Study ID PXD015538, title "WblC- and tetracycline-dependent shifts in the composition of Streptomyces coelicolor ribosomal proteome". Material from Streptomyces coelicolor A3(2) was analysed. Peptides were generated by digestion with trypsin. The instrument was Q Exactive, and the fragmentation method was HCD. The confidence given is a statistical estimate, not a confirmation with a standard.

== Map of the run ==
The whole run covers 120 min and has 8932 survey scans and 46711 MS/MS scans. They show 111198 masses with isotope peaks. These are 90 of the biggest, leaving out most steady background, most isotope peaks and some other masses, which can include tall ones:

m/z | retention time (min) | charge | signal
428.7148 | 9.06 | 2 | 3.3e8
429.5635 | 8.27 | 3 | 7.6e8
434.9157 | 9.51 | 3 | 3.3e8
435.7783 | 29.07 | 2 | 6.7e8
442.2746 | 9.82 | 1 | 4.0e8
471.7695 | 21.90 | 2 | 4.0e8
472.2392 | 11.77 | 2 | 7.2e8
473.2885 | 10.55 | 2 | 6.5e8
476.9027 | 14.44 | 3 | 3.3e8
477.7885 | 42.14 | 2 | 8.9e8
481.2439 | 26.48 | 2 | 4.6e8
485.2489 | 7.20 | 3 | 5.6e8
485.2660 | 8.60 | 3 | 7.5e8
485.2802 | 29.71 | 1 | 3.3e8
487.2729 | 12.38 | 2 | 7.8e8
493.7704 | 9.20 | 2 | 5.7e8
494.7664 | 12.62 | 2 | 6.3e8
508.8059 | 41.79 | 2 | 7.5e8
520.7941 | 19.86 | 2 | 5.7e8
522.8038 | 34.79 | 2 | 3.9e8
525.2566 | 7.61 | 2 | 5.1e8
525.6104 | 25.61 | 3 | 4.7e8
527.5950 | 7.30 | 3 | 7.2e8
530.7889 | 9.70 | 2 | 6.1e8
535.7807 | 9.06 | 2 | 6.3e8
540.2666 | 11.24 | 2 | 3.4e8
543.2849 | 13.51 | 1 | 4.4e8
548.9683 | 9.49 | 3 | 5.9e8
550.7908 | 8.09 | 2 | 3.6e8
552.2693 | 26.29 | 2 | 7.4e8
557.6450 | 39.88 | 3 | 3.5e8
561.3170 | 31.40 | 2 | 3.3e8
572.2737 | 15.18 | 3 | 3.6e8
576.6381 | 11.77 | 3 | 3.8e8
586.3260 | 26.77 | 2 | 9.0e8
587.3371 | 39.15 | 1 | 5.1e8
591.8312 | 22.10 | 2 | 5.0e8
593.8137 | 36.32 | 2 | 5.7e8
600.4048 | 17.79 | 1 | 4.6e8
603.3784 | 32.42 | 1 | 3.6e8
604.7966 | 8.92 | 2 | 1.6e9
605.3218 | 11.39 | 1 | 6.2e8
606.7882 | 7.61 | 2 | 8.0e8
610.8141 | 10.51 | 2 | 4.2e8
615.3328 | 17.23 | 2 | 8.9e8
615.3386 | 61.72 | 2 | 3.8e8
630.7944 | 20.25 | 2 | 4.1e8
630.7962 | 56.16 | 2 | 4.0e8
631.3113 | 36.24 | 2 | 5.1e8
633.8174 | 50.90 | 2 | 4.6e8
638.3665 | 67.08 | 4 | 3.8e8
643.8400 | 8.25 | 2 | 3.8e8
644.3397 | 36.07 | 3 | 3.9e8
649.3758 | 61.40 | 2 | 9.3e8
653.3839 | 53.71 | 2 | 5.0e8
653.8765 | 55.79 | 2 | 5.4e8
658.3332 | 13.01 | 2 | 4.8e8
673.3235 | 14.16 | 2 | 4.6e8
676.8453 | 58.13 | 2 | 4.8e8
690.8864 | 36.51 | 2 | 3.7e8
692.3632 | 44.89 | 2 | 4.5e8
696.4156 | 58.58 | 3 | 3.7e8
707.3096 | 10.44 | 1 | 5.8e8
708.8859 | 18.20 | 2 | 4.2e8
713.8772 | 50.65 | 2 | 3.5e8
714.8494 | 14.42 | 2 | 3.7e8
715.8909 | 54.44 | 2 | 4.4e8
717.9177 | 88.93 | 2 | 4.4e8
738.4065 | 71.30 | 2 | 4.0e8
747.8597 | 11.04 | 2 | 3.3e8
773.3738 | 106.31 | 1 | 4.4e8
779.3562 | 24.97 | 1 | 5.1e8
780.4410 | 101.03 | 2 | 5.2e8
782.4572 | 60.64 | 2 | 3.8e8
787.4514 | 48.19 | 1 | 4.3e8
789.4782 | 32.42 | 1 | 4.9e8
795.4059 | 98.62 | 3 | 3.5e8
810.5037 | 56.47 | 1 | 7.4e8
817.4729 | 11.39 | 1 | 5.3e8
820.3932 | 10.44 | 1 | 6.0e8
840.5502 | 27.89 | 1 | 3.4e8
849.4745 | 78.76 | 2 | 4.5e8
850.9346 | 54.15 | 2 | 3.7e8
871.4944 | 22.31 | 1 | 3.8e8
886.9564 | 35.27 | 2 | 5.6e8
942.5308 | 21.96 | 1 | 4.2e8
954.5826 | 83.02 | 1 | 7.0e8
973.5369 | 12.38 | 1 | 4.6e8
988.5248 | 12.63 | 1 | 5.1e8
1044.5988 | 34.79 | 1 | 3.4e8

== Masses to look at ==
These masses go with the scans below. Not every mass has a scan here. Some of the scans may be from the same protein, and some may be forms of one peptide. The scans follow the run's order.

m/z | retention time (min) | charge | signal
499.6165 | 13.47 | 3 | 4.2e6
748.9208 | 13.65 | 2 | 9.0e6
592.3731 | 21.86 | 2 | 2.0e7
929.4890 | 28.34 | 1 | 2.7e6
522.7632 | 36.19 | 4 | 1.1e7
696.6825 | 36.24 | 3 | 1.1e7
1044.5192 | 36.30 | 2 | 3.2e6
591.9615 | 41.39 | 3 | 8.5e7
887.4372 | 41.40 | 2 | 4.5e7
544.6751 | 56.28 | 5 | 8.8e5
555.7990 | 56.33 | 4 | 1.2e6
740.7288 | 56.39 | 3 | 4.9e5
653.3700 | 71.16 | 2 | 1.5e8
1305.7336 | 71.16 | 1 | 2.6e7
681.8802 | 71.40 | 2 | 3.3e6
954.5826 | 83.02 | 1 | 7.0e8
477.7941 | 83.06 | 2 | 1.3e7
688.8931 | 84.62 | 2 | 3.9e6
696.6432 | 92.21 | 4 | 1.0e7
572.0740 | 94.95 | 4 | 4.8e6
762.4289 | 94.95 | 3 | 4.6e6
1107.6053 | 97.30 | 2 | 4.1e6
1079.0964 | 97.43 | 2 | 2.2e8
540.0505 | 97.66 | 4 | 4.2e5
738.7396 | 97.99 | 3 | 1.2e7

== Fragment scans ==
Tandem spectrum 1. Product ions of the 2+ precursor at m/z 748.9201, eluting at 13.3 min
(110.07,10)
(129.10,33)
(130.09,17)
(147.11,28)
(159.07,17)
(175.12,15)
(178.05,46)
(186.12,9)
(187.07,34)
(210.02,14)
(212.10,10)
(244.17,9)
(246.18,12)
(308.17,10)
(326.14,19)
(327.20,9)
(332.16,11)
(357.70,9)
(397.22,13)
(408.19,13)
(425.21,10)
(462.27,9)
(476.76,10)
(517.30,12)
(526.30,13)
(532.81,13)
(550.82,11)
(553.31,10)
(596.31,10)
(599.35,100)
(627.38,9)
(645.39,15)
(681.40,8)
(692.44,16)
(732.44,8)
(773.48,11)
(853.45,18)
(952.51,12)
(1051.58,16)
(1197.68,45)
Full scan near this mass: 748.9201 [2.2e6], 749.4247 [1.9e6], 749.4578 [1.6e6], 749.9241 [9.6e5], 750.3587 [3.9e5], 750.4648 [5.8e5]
Fragment annotation:
- 147.11: y1+ +K
- 246.18: y2+ +V
- 517.30: y5+ +GDV
- 645.39: y6+ +K
- 773.48: y7+ +K
- 550.82: y11++
- 1197.68: y12+ +P
- 599.35: y12++
- 187.07: b2+ +DA
- 129.10: y1-H2O+
- 130.09: y1-NH3+
- 627.38: y6-H2O+
- 159.07: a2+
- 186.12: int KG
- 212.10: int PGG
- 326.14: int PGGN
- 425.21: int PGGNV
- 553.31: int PGGNVK
Candidate: DAIPGGNVKKGDVVK, very strong, 99%

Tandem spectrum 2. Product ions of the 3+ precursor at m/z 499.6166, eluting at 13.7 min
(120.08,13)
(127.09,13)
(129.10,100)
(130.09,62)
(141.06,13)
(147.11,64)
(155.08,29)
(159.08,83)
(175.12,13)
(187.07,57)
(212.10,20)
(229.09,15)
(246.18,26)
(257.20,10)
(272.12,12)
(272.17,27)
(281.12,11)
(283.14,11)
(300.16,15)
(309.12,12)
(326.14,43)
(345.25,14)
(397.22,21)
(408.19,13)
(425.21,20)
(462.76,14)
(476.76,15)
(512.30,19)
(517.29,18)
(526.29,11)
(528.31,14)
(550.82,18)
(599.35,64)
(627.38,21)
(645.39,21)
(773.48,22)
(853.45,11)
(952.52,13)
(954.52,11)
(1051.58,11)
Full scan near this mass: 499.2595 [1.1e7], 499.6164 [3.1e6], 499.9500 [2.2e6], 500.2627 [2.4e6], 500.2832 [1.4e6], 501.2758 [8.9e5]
Same neutral mass as scan 1, in a different charge state and at about the same time. Shared peaks include scan 1's b2+, y1+, y2+, y5+, y6+, y7+, y11++ and y12++.
Fragment annotation:
- 147.11: y1+ +K
- 246.18: y2+ +V
- 345.25: y3+ +V
- 517.29: y5+ +GD
- 645.39: y6+ +K
- 773.48: y7+ +K
- 550.82: y11++
- 599.35: y12++ +P
- 187.07: b2+ +DA
- 129.10: y1-H2O+
- 130.09: y1-NH3+
- 627.38: y6-H2O+
- 159.08: a2+
- 127.09: int PG-CO
- 155.08: int PG
- 212.10: int PGG
- 229.09: int GGN
- 257.20: int KK
- 272.12: int GDV
- 326.14: int PGGN
- 425.21: int PGGNV
Candidate: DAIPGGNVKKGDVVK, very strong, 99%

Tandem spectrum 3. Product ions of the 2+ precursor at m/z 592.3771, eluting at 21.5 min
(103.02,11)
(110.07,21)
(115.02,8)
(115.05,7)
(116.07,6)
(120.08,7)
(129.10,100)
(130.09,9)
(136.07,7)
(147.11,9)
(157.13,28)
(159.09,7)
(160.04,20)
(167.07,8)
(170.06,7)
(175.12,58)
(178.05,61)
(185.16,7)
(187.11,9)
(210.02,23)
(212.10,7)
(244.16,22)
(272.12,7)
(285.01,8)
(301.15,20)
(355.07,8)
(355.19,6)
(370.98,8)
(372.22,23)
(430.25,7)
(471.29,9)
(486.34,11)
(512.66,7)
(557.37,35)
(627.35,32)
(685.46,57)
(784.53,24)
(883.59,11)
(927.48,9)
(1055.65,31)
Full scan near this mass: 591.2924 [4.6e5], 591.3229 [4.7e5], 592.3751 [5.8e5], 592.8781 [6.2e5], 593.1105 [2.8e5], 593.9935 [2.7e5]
Fragment annotation:
- 175.12: y1+ +R
- 486.34: y4+ +VIV
- 557.37: y5+ +A
- 685.46: y6+ +K
- 784.53: y7+ +V
- 883.59: y8+ +V
- 1055.65: y10+ +GD
- 301.15: b3+ +KGD
- 272.12: int GDV
Candidate: KGDVVKAVIVR, very strong, 99%

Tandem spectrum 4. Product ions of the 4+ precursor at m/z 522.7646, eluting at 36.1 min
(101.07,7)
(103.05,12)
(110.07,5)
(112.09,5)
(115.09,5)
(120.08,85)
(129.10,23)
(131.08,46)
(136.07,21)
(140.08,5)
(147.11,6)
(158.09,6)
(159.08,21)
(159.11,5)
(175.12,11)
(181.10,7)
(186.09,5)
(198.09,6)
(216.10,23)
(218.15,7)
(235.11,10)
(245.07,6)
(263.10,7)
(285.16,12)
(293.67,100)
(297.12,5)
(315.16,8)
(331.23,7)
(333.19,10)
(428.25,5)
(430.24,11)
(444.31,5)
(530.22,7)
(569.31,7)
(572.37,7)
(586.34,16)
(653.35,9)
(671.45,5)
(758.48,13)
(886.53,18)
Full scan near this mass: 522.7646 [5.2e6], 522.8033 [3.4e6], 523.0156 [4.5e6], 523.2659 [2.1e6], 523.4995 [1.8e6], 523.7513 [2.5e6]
Fragment annotation:
- 175.12: y1+ +R
- 333.19: y3+ +GT
- 586.34: y5+ +PR
- 293.67: y5++
- 263.10: b2+ +FD
- 158.09: y1-NH3+
- 569.31: y5-NH3+
- 285.16: y5-NH3++
- 235.11: a2+
- 186.09: int NA
- 245.07: int DE
- 112.09: imm R-NH3
- 120.08: imm F
Candidate: FDENAAVILKNDGDPRGTR, weak, 60%
Probably mixed in: SAGASVQLLAK, charge 2, m/z 522.80; its peaks: y1+ 147.11, b2+ 159.08, b3+ 216.10, y2+ 218.15, y3+ 331.23, y4+ 444.31, y5+ 572.37, y7+ 758.48, y9+ 886.53

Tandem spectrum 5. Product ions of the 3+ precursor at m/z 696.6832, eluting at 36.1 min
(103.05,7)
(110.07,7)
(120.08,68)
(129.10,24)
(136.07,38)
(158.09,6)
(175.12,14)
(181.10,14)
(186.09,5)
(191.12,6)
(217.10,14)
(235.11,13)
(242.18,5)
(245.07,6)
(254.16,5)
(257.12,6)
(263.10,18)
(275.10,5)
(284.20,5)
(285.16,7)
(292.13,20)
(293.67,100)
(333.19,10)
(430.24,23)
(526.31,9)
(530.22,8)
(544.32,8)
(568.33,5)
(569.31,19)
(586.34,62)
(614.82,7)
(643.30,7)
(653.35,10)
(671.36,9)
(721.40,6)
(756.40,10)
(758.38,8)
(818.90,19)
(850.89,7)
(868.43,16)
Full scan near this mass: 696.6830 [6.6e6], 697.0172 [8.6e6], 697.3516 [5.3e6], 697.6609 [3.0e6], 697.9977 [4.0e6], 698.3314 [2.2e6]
Fragment annotation:
- 175.12: y1+ +R
- 333.19: y3+ +GT
- 586.34: y5+ +PR
- 293.67: y5++
- 758.38: y7+ +GD
- 614.82: y11++
- 671.36: y12++ +I
- 263.10: b2+ +FD
- 158.09: y1-NH3+
- 568.33: y5-H2O+
- 569.31: y5-NH3+
- 285.16: y5-NH3++
- 235.11: a2+
- 186.09: int NA
- 242.18: int LK
- 245.07: int DE
- 254.16: int PR
- 257.12: int NAA
- 284.20: int AVI
- 120.08: imm F
Candidate: FDENAAVILKNDGDPRGTR, strong, 90%

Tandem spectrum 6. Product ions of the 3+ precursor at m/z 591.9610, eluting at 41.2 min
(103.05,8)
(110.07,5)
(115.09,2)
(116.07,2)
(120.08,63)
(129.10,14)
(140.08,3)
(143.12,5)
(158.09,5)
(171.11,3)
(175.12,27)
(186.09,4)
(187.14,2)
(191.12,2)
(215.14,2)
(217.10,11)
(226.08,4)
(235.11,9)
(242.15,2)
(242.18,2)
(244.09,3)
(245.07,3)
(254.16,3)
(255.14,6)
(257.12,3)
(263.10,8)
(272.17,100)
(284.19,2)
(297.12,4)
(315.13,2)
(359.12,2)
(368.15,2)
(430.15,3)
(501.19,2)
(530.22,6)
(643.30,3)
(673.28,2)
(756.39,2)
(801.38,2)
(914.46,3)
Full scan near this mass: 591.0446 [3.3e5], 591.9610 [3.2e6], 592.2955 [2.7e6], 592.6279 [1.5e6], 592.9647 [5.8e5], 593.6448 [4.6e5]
Relative to scan 5, this peptide measures about 314.17 Da lighter. The peaks in common include that scan's b2+ and y1+. Shifted by that mass: scan 5's y5+ to 272.17 (y2+ here).
Fragment annotation:
- 175.12: y1+ +R
- 272.17: y2+ +P
- 673.28: y6+
- 801.38: y7+ +K
- 914.46: y8+ +L
- 756.39: y14++
- 263.10: b2+ +FD
- 158.09: y1-NH3+
- 254.16: y2-H2O+
- 255.14: y2-NH3+
- 235.11: a2+
- 143.12: int AV-CO
- 171.11: int AV
- 186.09: int NA
- 226.08: int EN-H2O
- 242.15: int AAV
- 242.18: int LK
- 244.09: int EN
- 245.07: int DE
- 257.12: int NAA
- 284.19: int AVI
- 297.12: int ENA-H2O
- 315.13: int ENA
- 359.12: int DEN
- 430.15: int DENA
- 120.08: imm F
Candidate: FDENAAVILKNDGDPR, strong, 90%

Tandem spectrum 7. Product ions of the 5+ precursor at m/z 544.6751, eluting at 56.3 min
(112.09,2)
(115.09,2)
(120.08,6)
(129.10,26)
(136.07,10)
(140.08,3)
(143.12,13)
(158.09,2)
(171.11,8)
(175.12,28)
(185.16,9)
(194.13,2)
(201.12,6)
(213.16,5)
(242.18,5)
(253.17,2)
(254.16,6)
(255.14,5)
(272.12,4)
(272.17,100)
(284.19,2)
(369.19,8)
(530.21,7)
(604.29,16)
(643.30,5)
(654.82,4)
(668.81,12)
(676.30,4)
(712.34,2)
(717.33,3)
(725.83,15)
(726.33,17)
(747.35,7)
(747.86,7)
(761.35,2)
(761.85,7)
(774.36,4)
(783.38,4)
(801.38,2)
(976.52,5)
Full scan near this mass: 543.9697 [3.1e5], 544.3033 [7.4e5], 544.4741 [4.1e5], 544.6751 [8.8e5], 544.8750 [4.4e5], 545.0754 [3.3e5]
Fragment annotation:
- 175.12: y1+ +R
- 272.17: y2+ +P
- 801.38: y7+
- 254.16: b2+ +RP
- 369.19: b3+ +D
- 676.30: b6+ +GSY
- 604.29: b10++
- 668.81: b11++ +E
- 725.83: b12++ +N
- 761.35: b13++ +A
- 158.09: y1-NH3+
- 255.14: y2-NH3+
- 717.33: b12-NH3++
- 143.12: int AV-CO
- 171.11: int AV
- 185.16: int VI-CO
- 213.16: int VI
- 242.18: int LK
- 284.19: int AVI
- 112.09: imm R-NH3
- 120.08: imm F
- 136.07: imm Y
- 726.33: b12++ iso1
- 761.85: b13++ iso1
Candidate: RPDGSYIRFDENAAVILKNDGDPR selected as M+1, strong, 90%

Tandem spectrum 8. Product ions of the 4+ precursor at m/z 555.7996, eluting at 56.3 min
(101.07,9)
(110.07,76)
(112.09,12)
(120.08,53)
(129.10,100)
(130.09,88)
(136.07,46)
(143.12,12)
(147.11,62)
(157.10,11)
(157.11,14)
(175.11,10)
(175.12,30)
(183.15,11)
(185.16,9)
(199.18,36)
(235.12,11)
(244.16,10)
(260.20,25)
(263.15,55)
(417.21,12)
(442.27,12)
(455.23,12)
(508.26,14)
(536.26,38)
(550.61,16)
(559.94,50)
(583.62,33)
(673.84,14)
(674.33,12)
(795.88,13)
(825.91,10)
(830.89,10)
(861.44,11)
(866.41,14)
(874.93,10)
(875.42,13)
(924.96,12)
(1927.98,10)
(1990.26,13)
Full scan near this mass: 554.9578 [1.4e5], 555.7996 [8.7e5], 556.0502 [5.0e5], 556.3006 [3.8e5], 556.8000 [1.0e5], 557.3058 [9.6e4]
Fragment annotation:
- 147.11: y1+ +K
- 260.20: y2+ +L
- 157.11: b2++ +RR
- 263.15: b4++ +PD
- 455.23: b11+++
- 536.26: b13+++ +EN
- 559.94: b14+++ +A
- 874.93: b15++ +A
- 583.62: b15+++
- 129.10: y1-H2O+
- 130.09: y1-NH3+
- 508.26: b4-NH3+
- 830.89: b14-NH3++
- 866.41: b15-NH3++
- 112.09: imm R-NH3
- 120.08: imm F
- 136.07: imm Y
- 875.42: b15++ iso1
Candidate: RRPDGSYIRFDENAAVILK, strong, 90%

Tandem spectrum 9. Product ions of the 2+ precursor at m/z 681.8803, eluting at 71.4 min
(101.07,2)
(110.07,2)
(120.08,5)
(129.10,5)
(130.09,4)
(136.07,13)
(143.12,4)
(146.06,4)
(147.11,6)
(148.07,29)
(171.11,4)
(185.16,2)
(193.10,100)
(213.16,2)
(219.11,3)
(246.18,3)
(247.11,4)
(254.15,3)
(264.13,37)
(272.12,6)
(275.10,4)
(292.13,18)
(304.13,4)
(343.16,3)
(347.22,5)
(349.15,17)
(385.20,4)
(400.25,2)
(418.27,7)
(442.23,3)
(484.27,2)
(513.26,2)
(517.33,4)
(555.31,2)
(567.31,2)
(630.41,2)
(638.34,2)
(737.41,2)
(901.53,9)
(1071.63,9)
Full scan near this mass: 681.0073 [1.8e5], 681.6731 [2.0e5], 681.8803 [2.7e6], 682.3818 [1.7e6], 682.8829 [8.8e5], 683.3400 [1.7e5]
Fragment annotation:
- 147.11: y1+ +K
- 246.18: y2+ +V
- 347.22: y3+ +T
- 418.27: y4+ +A
- 517.33: y5+ +V
- 630.41: y6+ +I
- 901.53: y9+ +GDV
- 1071.63: y11+ +GI
- 292.13: b2+ +[Carbamidomethyl]-YA
- 349.15: b3+ +G
- 129.10: y1-H2O+
- 130.09: y1-NH3+
- 400.25: y4-H2O+
- 193.10: a1+
- 264.13: a2+
- 143.12: int GI-CO
- 171.11: int GI
- 185.16: int VI-CO
- 213.16: int VI
- 272.12: int GDV
- 343.16: int GIGD
- 385.20: int IGDV
- 136.07: imm Y
Candidate: [Carbamidomethyl]-YAGIGDVIVATVK, moderate, 70%

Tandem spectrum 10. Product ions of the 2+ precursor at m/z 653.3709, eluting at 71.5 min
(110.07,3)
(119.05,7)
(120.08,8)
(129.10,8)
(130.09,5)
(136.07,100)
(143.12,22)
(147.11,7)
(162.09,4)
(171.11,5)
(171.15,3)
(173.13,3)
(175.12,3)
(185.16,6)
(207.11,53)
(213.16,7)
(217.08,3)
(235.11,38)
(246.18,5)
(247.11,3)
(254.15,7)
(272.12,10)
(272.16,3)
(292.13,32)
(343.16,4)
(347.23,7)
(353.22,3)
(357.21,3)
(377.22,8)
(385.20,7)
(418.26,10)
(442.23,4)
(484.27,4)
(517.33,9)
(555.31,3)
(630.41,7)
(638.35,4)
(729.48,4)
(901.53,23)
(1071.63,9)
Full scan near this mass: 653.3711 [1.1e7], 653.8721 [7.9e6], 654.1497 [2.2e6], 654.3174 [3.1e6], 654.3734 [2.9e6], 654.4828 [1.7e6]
Fragment annotation:
- 147.11: y1+ +K
- 246.18: y2+ +V
- 347.23: y3+ +T
- 418.26: y4+ +A
- 517.33: y5+ +V
- 630.41: y6+ +I
- 729.48: y7+ +V
- 901.53: y9+ +GD
- 1071.63: y11+ +GI
- 235.11: b2+ +YA
- 292.13: b3+ +G
- 129.10: y1-H2O+
- 130.09: y1-NH3+
- 207.11: a2+
- 143.12: int GI-CO
- 171.11: int GI
- 185.16: int VI-CO
- 213.16: int VI
- 254.15: int VAT-H2O
- 272.12: int GDV
- 272.16: int VAT
- 343.16: int GIGD
- 385.20: int IGDV
- 136.07: imm Y
Candidate: YAGIGDVIVATVK, very strong, 99%

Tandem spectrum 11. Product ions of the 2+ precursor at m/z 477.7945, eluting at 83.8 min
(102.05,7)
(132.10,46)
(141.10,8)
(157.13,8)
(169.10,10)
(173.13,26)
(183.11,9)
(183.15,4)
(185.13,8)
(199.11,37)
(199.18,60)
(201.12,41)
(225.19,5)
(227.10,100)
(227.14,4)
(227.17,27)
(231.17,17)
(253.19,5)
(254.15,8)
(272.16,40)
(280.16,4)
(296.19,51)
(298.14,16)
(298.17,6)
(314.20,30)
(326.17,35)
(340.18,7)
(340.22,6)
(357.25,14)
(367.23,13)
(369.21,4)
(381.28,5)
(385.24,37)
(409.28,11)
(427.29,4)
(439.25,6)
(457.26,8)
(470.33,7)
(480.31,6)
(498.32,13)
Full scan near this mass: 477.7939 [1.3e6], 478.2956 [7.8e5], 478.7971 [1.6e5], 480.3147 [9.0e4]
Fragment annotation:
- 132.10: y1+ +L
- 231.17: y2+ +V
- 457.26: y4+ +PE
- 227.17: b2+ +II
- 314.20: b3+ +S
- 427.29: b4+ +L
- 498.32: b5+ +A
- 439.25: y4-H2O+
- 296.19: b3-H2O+
- 409.28: b4-H2O+
- 480.31: b5-H2O+
- 199.18: a2+
- 470.33: a5+
- 254.15: int SLA-H2O
- 272.16: int SLA
- 298.14: int APE
- 326.17: int PEV
- 369.21: int SLAP
- 385.24: int ISLA
- 102.05: imm E
Candidate: IISLAPEVL, very strong, 99%

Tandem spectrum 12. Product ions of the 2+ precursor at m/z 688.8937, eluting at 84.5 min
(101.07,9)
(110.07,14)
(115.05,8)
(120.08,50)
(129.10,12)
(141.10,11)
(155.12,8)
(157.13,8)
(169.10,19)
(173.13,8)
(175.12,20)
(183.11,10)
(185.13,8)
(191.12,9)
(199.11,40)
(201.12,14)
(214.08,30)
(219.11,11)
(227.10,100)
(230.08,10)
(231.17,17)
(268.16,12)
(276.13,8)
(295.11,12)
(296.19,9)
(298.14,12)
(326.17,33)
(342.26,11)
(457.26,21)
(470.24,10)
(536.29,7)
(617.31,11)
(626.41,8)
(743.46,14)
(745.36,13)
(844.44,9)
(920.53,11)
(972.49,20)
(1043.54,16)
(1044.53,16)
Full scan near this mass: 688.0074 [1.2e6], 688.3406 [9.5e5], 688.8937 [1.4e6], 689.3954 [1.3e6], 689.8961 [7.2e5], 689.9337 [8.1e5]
Relative to scan 11, this peptide measures about 422.20 Da heavier. Recurring here: that scan's y2+ and y4+. Moved by the same mass: that scan's b5+ to 920.53 (b8+ here).
Fragment annotation:
- 231.17: y2+ +VL
- 457.26: y4+ +PE
- 295.11: b2+ +FM[Oxidation]
- 536.29: b4+ +KI
- 920.53: b8+
- 120.08: imm F
Candidate: FM[Oxidation]KIISLAPEVL, strong, 90%
Probably mixed in: GGDDTLFALQAGAVQFGTHR, charge 3, m/z 687.67; its peaks: b2+ 115.05, y1+ 175.12, b3+ 230.08, y4+ 470.24, y5+ 617.31, y6+ 745.36, y7+ 844.44, y9+ 972.49, y10+ 1043.54

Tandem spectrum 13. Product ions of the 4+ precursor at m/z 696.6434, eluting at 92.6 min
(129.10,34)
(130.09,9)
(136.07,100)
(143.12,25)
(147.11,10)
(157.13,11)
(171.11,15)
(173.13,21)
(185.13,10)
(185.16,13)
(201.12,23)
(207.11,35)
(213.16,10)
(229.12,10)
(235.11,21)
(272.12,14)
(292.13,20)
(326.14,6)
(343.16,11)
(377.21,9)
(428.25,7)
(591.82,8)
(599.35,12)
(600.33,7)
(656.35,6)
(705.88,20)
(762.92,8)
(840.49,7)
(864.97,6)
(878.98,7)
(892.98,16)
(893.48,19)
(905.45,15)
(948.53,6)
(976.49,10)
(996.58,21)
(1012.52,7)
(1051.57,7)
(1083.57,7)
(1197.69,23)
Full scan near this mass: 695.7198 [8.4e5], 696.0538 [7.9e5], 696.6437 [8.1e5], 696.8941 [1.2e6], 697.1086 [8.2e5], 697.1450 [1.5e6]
Against scan 1, this peptide measures about 1286.72 Da heavier. Shared peaks include scan 1's y1+, y12+ and y12++.
Fragment annotation:
- 147.11: y1+ +K
- 173.13: y3++ +VV
- 1197.69: y12+
- 599.35: y12++
- 948.53: y19++
- 235.11: b2+ +YA
- 292.13: b3+ +G
- 129.10: y1-H2O+
- 130.09: y1-NH3+
- 207.11: a2+
- 143.12: int GI-CO
- 157.13: int AI-CO
- 171.11: int GI
- 185.13: int AI
- 185.16: int VI-CO
- 201.12: int TV
- 213.16: int VI
- 272.12: int GDV
- 326.14: int PGGN
- 343.16: int GIGD
- 428.25: int KDAI
- 136.07: imm Y
Candidate: YAGIGDVIVATVKDAIPGGNVKKGDVVK, weak, 60%

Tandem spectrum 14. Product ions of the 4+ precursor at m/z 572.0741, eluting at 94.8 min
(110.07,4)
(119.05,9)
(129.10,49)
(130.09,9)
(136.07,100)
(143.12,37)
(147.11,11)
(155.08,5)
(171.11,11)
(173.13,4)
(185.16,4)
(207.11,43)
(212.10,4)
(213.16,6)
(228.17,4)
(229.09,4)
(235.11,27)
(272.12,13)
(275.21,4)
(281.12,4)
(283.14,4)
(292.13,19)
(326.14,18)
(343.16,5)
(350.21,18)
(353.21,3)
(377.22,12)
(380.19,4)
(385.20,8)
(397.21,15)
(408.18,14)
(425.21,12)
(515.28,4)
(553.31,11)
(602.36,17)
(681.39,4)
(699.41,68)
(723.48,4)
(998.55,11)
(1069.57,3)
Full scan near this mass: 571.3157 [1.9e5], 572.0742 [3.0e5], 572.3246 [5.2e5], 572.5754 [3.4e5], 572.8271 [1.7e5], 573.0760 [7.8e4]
Compared with scan 10, this peptide measures about 979.54 Da heavier. The peaks in common include that scan's b2+, b3+ and y1+.
Fragment annotation:
- 147.11: y1+ +K
- 275.21: y2+ +K
- 602.36: y6+
- 699.41: y7+ +P
- 350.21: y7++
- 998.55: y10+ +DAI
- 235.11: b2+ +YA
- 292.13: b3+ +G
- 129.10: y1-H2O+
- 130.09: y1-NH3+
- 207.11: a2+
- 143.12: int GI-CO
- 155.08: int PG
- 171.11: int GI
- 185.16: int VI-CO
- 212.10: int PGG
- 213.16: int VI
- 228.17: int VK
- 229.09: int GGN
- 272.12: int GDV
- 326.14: int PGGN
- 343.16: int GIGD
- 425.21: int PGGNV
- 553.31: int PGGNVK
- 136.07: imm Y
Candidate: YAGIGDVIVATVKDAIPGGNVKK, strong, 90%

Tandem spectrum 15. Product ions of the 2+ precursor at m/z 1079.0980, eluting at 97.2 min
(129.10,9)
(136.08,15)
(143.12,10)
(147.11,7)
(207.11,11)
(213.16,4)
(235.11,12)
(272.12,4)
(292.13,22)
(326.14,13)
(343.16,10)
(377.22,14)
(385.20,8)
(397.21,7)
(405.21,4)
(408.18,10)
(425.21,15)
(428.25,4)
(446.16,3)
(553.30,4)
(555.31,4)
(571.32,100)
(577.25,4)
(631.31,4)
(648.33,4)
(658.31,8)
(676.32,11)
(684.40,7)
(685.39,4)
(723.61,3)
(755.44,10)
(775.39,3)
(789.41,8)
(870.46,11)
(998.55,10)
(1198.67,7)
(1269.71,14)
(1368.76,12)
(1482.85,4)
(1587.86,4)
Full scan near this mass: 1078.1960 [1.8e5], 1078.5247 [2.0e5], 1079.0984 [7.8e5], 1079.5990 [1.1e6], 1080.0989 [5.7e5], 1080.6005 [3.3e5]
Against scan 14, the neutral mass is about 128.09 Da lighter. Shared peaks include that scan's b2+, b3+ and y1+. Shifted by that mass: that scan's y7+ to 571.32 (y6+ here), y10+ to 870.46 (y9+ here).
Fragment annotation:
- 147.11: y1+ +K
- 571.32: y6+
- 684.40: y7+ +I
- 755.44: y8+ +A
- 870.46: y9+ +D
- 998.55: y10+ +K
- 1198.67: y12+ +TV
- 1269.71: y13+ +A
- 1368.76: y14+ +V
- 235.11: b2+ +YA
- 292.13: b3+ +G
- 405.21: b4+ +I
- 577.25: b6+ +GD
- 676.32: b7+ +V
- 789.41: b8+ +I
- 129.10: y1-H2O+
- 658.31: b7-H2O+
- 207.11: a2+
- 377.22: a4+
- 648.33: a7+
- 213.16: int VI
- 272.12: int GDV
- 326.14: int PGGN
- 343.16: int GIGD
- 385.20: int IGDV
- 425.21: int PGGNV
- 428.25: int KDAI
- 136.08: imm Y
Candidate: YAGIGDVIVATVKDAIPGGNVK, very strong, 99%

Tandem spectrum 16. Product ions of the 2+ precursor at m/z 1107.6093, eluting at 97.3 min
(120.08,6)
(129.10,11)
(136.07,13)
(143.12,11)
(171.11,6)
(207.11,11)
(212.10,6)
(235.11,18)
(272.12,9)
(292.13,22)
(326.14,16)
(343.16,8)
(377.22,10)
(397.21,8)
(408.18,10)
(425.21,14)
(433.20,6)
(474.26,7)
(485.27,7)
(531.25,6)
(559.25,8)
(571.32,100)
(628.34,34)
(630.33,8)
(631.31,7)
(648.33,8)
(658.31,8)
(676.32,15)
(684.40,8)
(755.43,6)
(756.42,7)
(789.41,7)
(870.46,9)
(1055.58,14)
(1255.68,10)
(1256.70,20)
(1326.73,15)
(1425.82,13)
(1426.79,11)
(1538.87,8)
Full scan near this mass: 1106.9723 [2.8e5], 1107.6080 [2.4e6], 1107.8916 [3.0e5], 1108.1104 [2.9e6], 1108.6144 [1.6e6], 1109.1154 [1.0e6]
Compared with scan 15, this peptide measures about 57.02 Da heavier. Shared peaks include that scan's b2+, b3+, b7+, b8+, y6+, y7+, y8+ and y9+. Moved by the same mass: that scan's y10+ to 1055.58, y12+ to 1255.68, y13+ to 1326.73.
Fragment annotation:
- 474.26: y5+
- 571.32: y6+ +P
- 684.40: y7+ +I
- 755.43: y8+ +A
- 870.46: y9+ +D
- 1055.58: y10+ +K[Carbamidomethyl]
- 1255.68: y12+ +TV
- 1326.73: y13+ +A
- 1538.87: y15+ +IV
- 235.11: b2+ +YA
- 292.13: b3+ +G
- 676.32: b7+
- 789.41: b8+ +I
- 129.10: y1-H2O+
- 559.25: b6-H2O+
- 658.31: b7-H2O+
- 207.11: a2+
- 648.33: a7+
- 143.12: int GI-CO
- 171.11: int GI
- 212.10: int PGG
- 272.12: int GDV
- 326.14: int PGGN
- 343.16: int GIGD
- 425.21: int PGGNV
- 485.27: int K[Carbamidomethyl]DAI
- 136.07: imm Y
Candidate: YAGIGDVIVATVK[Carbamidomethyl]DAIPGGNVK, moderate, 70%

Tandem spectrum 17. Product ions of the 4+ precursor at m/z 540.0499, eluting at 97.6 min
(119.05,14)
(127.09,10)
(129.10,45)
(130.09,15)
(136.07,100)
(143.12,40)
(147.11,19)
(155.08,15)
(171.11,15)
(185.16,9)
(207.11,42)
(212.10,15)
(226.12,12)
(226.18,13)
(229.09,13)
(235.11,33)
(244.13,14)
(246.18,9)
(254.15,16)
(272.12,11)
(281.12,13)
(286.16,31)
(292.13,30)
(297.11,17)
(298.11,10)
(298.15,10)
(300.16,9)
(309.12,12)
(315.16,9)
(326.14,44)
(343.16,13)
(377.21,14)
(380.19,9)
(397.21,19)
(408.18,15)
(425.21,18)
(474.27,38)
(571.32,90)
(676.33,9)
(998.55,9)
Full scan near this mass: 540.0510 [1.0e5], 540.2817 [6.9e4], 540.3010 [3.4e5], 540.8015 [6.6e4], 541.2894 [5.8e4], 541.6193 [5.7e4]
Same neutral mass as scan 15, in a different charge state and at about the same time. Shared peaks include scan 15's b2+, b3+, b7+, y1+, y6+ and y10+.
Fragment annotation:
- 147.11: y1+ +K
- 246.18: y2+ +V
- 474.27: y5+ +GGN
- 571.32: y6+ +P
- 286.16: y6++
- 998.55: y10+
- 235.11: b2+ +YA
- 292.13: b3+ +G
- 676.33: b7+
- 129.10: y1-H2O+
- 130.09: y1-NH3+
- 207.11: a2+
- 127.09: int PG-CO
- 143.12: int GI-CO
- 155.08: int PG
- 171.11: int GI
- 212.10: int PGG
- 229.09: int GGN
- 244.13: int KD
- 272.12: int GDV
- 315.16: int KDA
- 326.14: int PGGN
- 343.16: int GIGD
- 425.21: int PGGNV
- 136.07: imm Y
Candidate: YAGIGDVIVATVKDAIPGGNVK, strong, 90%

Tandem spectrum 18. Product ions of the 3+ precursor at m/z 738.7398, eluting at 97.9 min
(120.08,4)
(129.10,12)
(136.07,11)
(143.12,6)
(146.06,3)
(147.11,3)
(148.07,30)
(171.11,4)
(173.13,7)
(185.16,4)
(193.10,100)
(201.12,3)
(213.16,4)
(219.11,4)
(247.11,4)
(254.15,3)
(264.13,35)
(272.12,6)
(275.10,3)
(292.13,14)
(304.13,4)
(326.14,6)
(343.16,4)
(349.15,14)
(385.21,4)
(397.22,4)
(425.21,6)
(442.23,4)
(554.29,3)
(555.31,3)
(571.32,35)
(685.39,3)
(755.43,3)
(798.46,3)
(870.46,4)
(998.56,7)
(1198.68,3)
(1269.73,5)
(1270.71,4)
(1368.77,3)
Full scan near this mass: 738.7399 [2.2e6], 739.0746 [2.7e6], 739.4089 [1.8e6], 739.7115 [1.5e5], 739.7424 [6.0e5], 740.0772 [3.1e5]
Fragment annotation:
- 147.11: y1+ +K
- 571.32: y6+
- 755.43: y8+ +AI
- 870.46: y9+ +D
- 998.56: y10+ +K
- 1198.68: y12+ +TV
- 1368.77: y14+ +VA
- 292.13: b2+ +[Carbamidomethyl]-YA
- 349.15: b3+ +G
- 129.10: y1-H2O+
- 554.29: y6-NH3+
- 193.10: a1+
- 264.13: a2+
- 143.12: int GI-CO
- 171.11: int GI
- 173.13: int TV-CO
- 185.16: int VI-CO
- 201.12: int TV
- 213.16: int VI
- 272.12: int GDV
- 326.14: int PGGN
- 343.16: int GIGD
- 385.21: int IGDV
- 425.21: int PGGNV
- 136.07: imm Y
Candidate: [Carbamidomethyl]-YAGIGDVIVATVKDAIPGGNVK, very weak, 35%

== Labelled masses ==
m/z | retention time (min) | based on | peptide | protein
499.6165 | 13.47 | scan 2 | DAIPGGNVKKGDVVK | rplN
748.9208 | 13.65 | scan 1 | DAIPGGNVKKGDVVK | rplN
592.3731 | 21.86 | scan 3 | KGDVVKAVIVR | rplN
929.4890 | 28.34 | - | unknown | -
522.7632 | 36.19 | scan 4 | FDENAAVILKNDGDPRGTR (uncertain) | rplN, if the peptide is right
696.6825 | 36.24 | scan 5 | FDENAAVILKNDGDPRGTR | rplN
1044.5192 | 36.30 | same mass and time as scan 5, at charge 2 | FDENAAVILKNDGDPRGTR | rplN
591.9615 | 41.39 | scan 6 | FDENAAVILKNDGDPR | rplN
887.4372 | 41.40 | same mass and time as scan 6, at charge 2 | FDENAAVILKNDGDPR | rplN
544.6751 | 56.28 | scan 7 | RPDGSYIRFDENAAVILKNDGDPR selected as M+1 | rplN
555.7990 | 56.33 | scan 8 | RRPDGSYIRFDENAAVILK | rplN
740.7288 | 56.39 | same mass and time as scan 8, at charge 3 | RRPDGSYIRFDENAAVILK | rplN
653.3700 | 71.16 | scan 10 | YAGIGDVIVATVK | rplN
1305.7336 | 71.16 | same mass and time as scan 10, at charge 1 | YAGIGDVIVATVK | rplN
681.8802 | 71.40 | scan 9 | [Carbamidomethyl]-YAGIGDVIVATVK (uncertain) | rplN, if the peptide is right
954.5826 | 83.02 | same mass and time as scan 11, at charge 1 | IISLAPEVL | rplN
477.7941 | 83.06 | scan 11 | IISLAPEVL | rplN
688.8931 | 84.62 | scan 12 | FM[Oxidation]KIISLAPEVL | rplN
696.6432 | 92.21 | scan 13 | YAGIGDVIVATVKDAIPGGNVKKGDVVK (uncertain) | rplN, if the peptide is right
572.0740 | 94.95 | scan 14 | YAGIGDVIVATVKDAIPGGNVKK | rplN
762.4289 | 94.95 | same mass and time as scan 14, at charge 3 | YAGIGDVIVATVKDAIPGGNVKK | rplN
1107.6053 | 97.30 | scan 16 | YAGIGDVIVATVK[Carbamidomethyl]DAIPGGNVK (uncertain) | rplN, if the peptide is right
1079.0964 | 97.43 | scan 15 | YAGIGDVIVATVKDAIPGGNVK | rplN
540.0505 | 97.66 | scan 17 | YAGIGDVIVATVKDAIPGGNVK | rplN
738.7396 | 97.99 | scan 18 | [Carbamidomethyl]-YAGIGDVIVATVKDAIPGGNVK (only a guess) | rplN, if the peptide is right

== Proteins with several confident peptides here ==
- Scans 1, 2, 3, 5, 6, 7, 8, 10, 11, 12, 14, 15 and 17: 11 peptides of Large ribosomal subunit protein uL14 (rplN, Q9L0D0). These scans cover residues 32-64, 70-97 and 111-122 of its 122 residues. Scans 4, 9, 13, 16 and 18 may belong here too.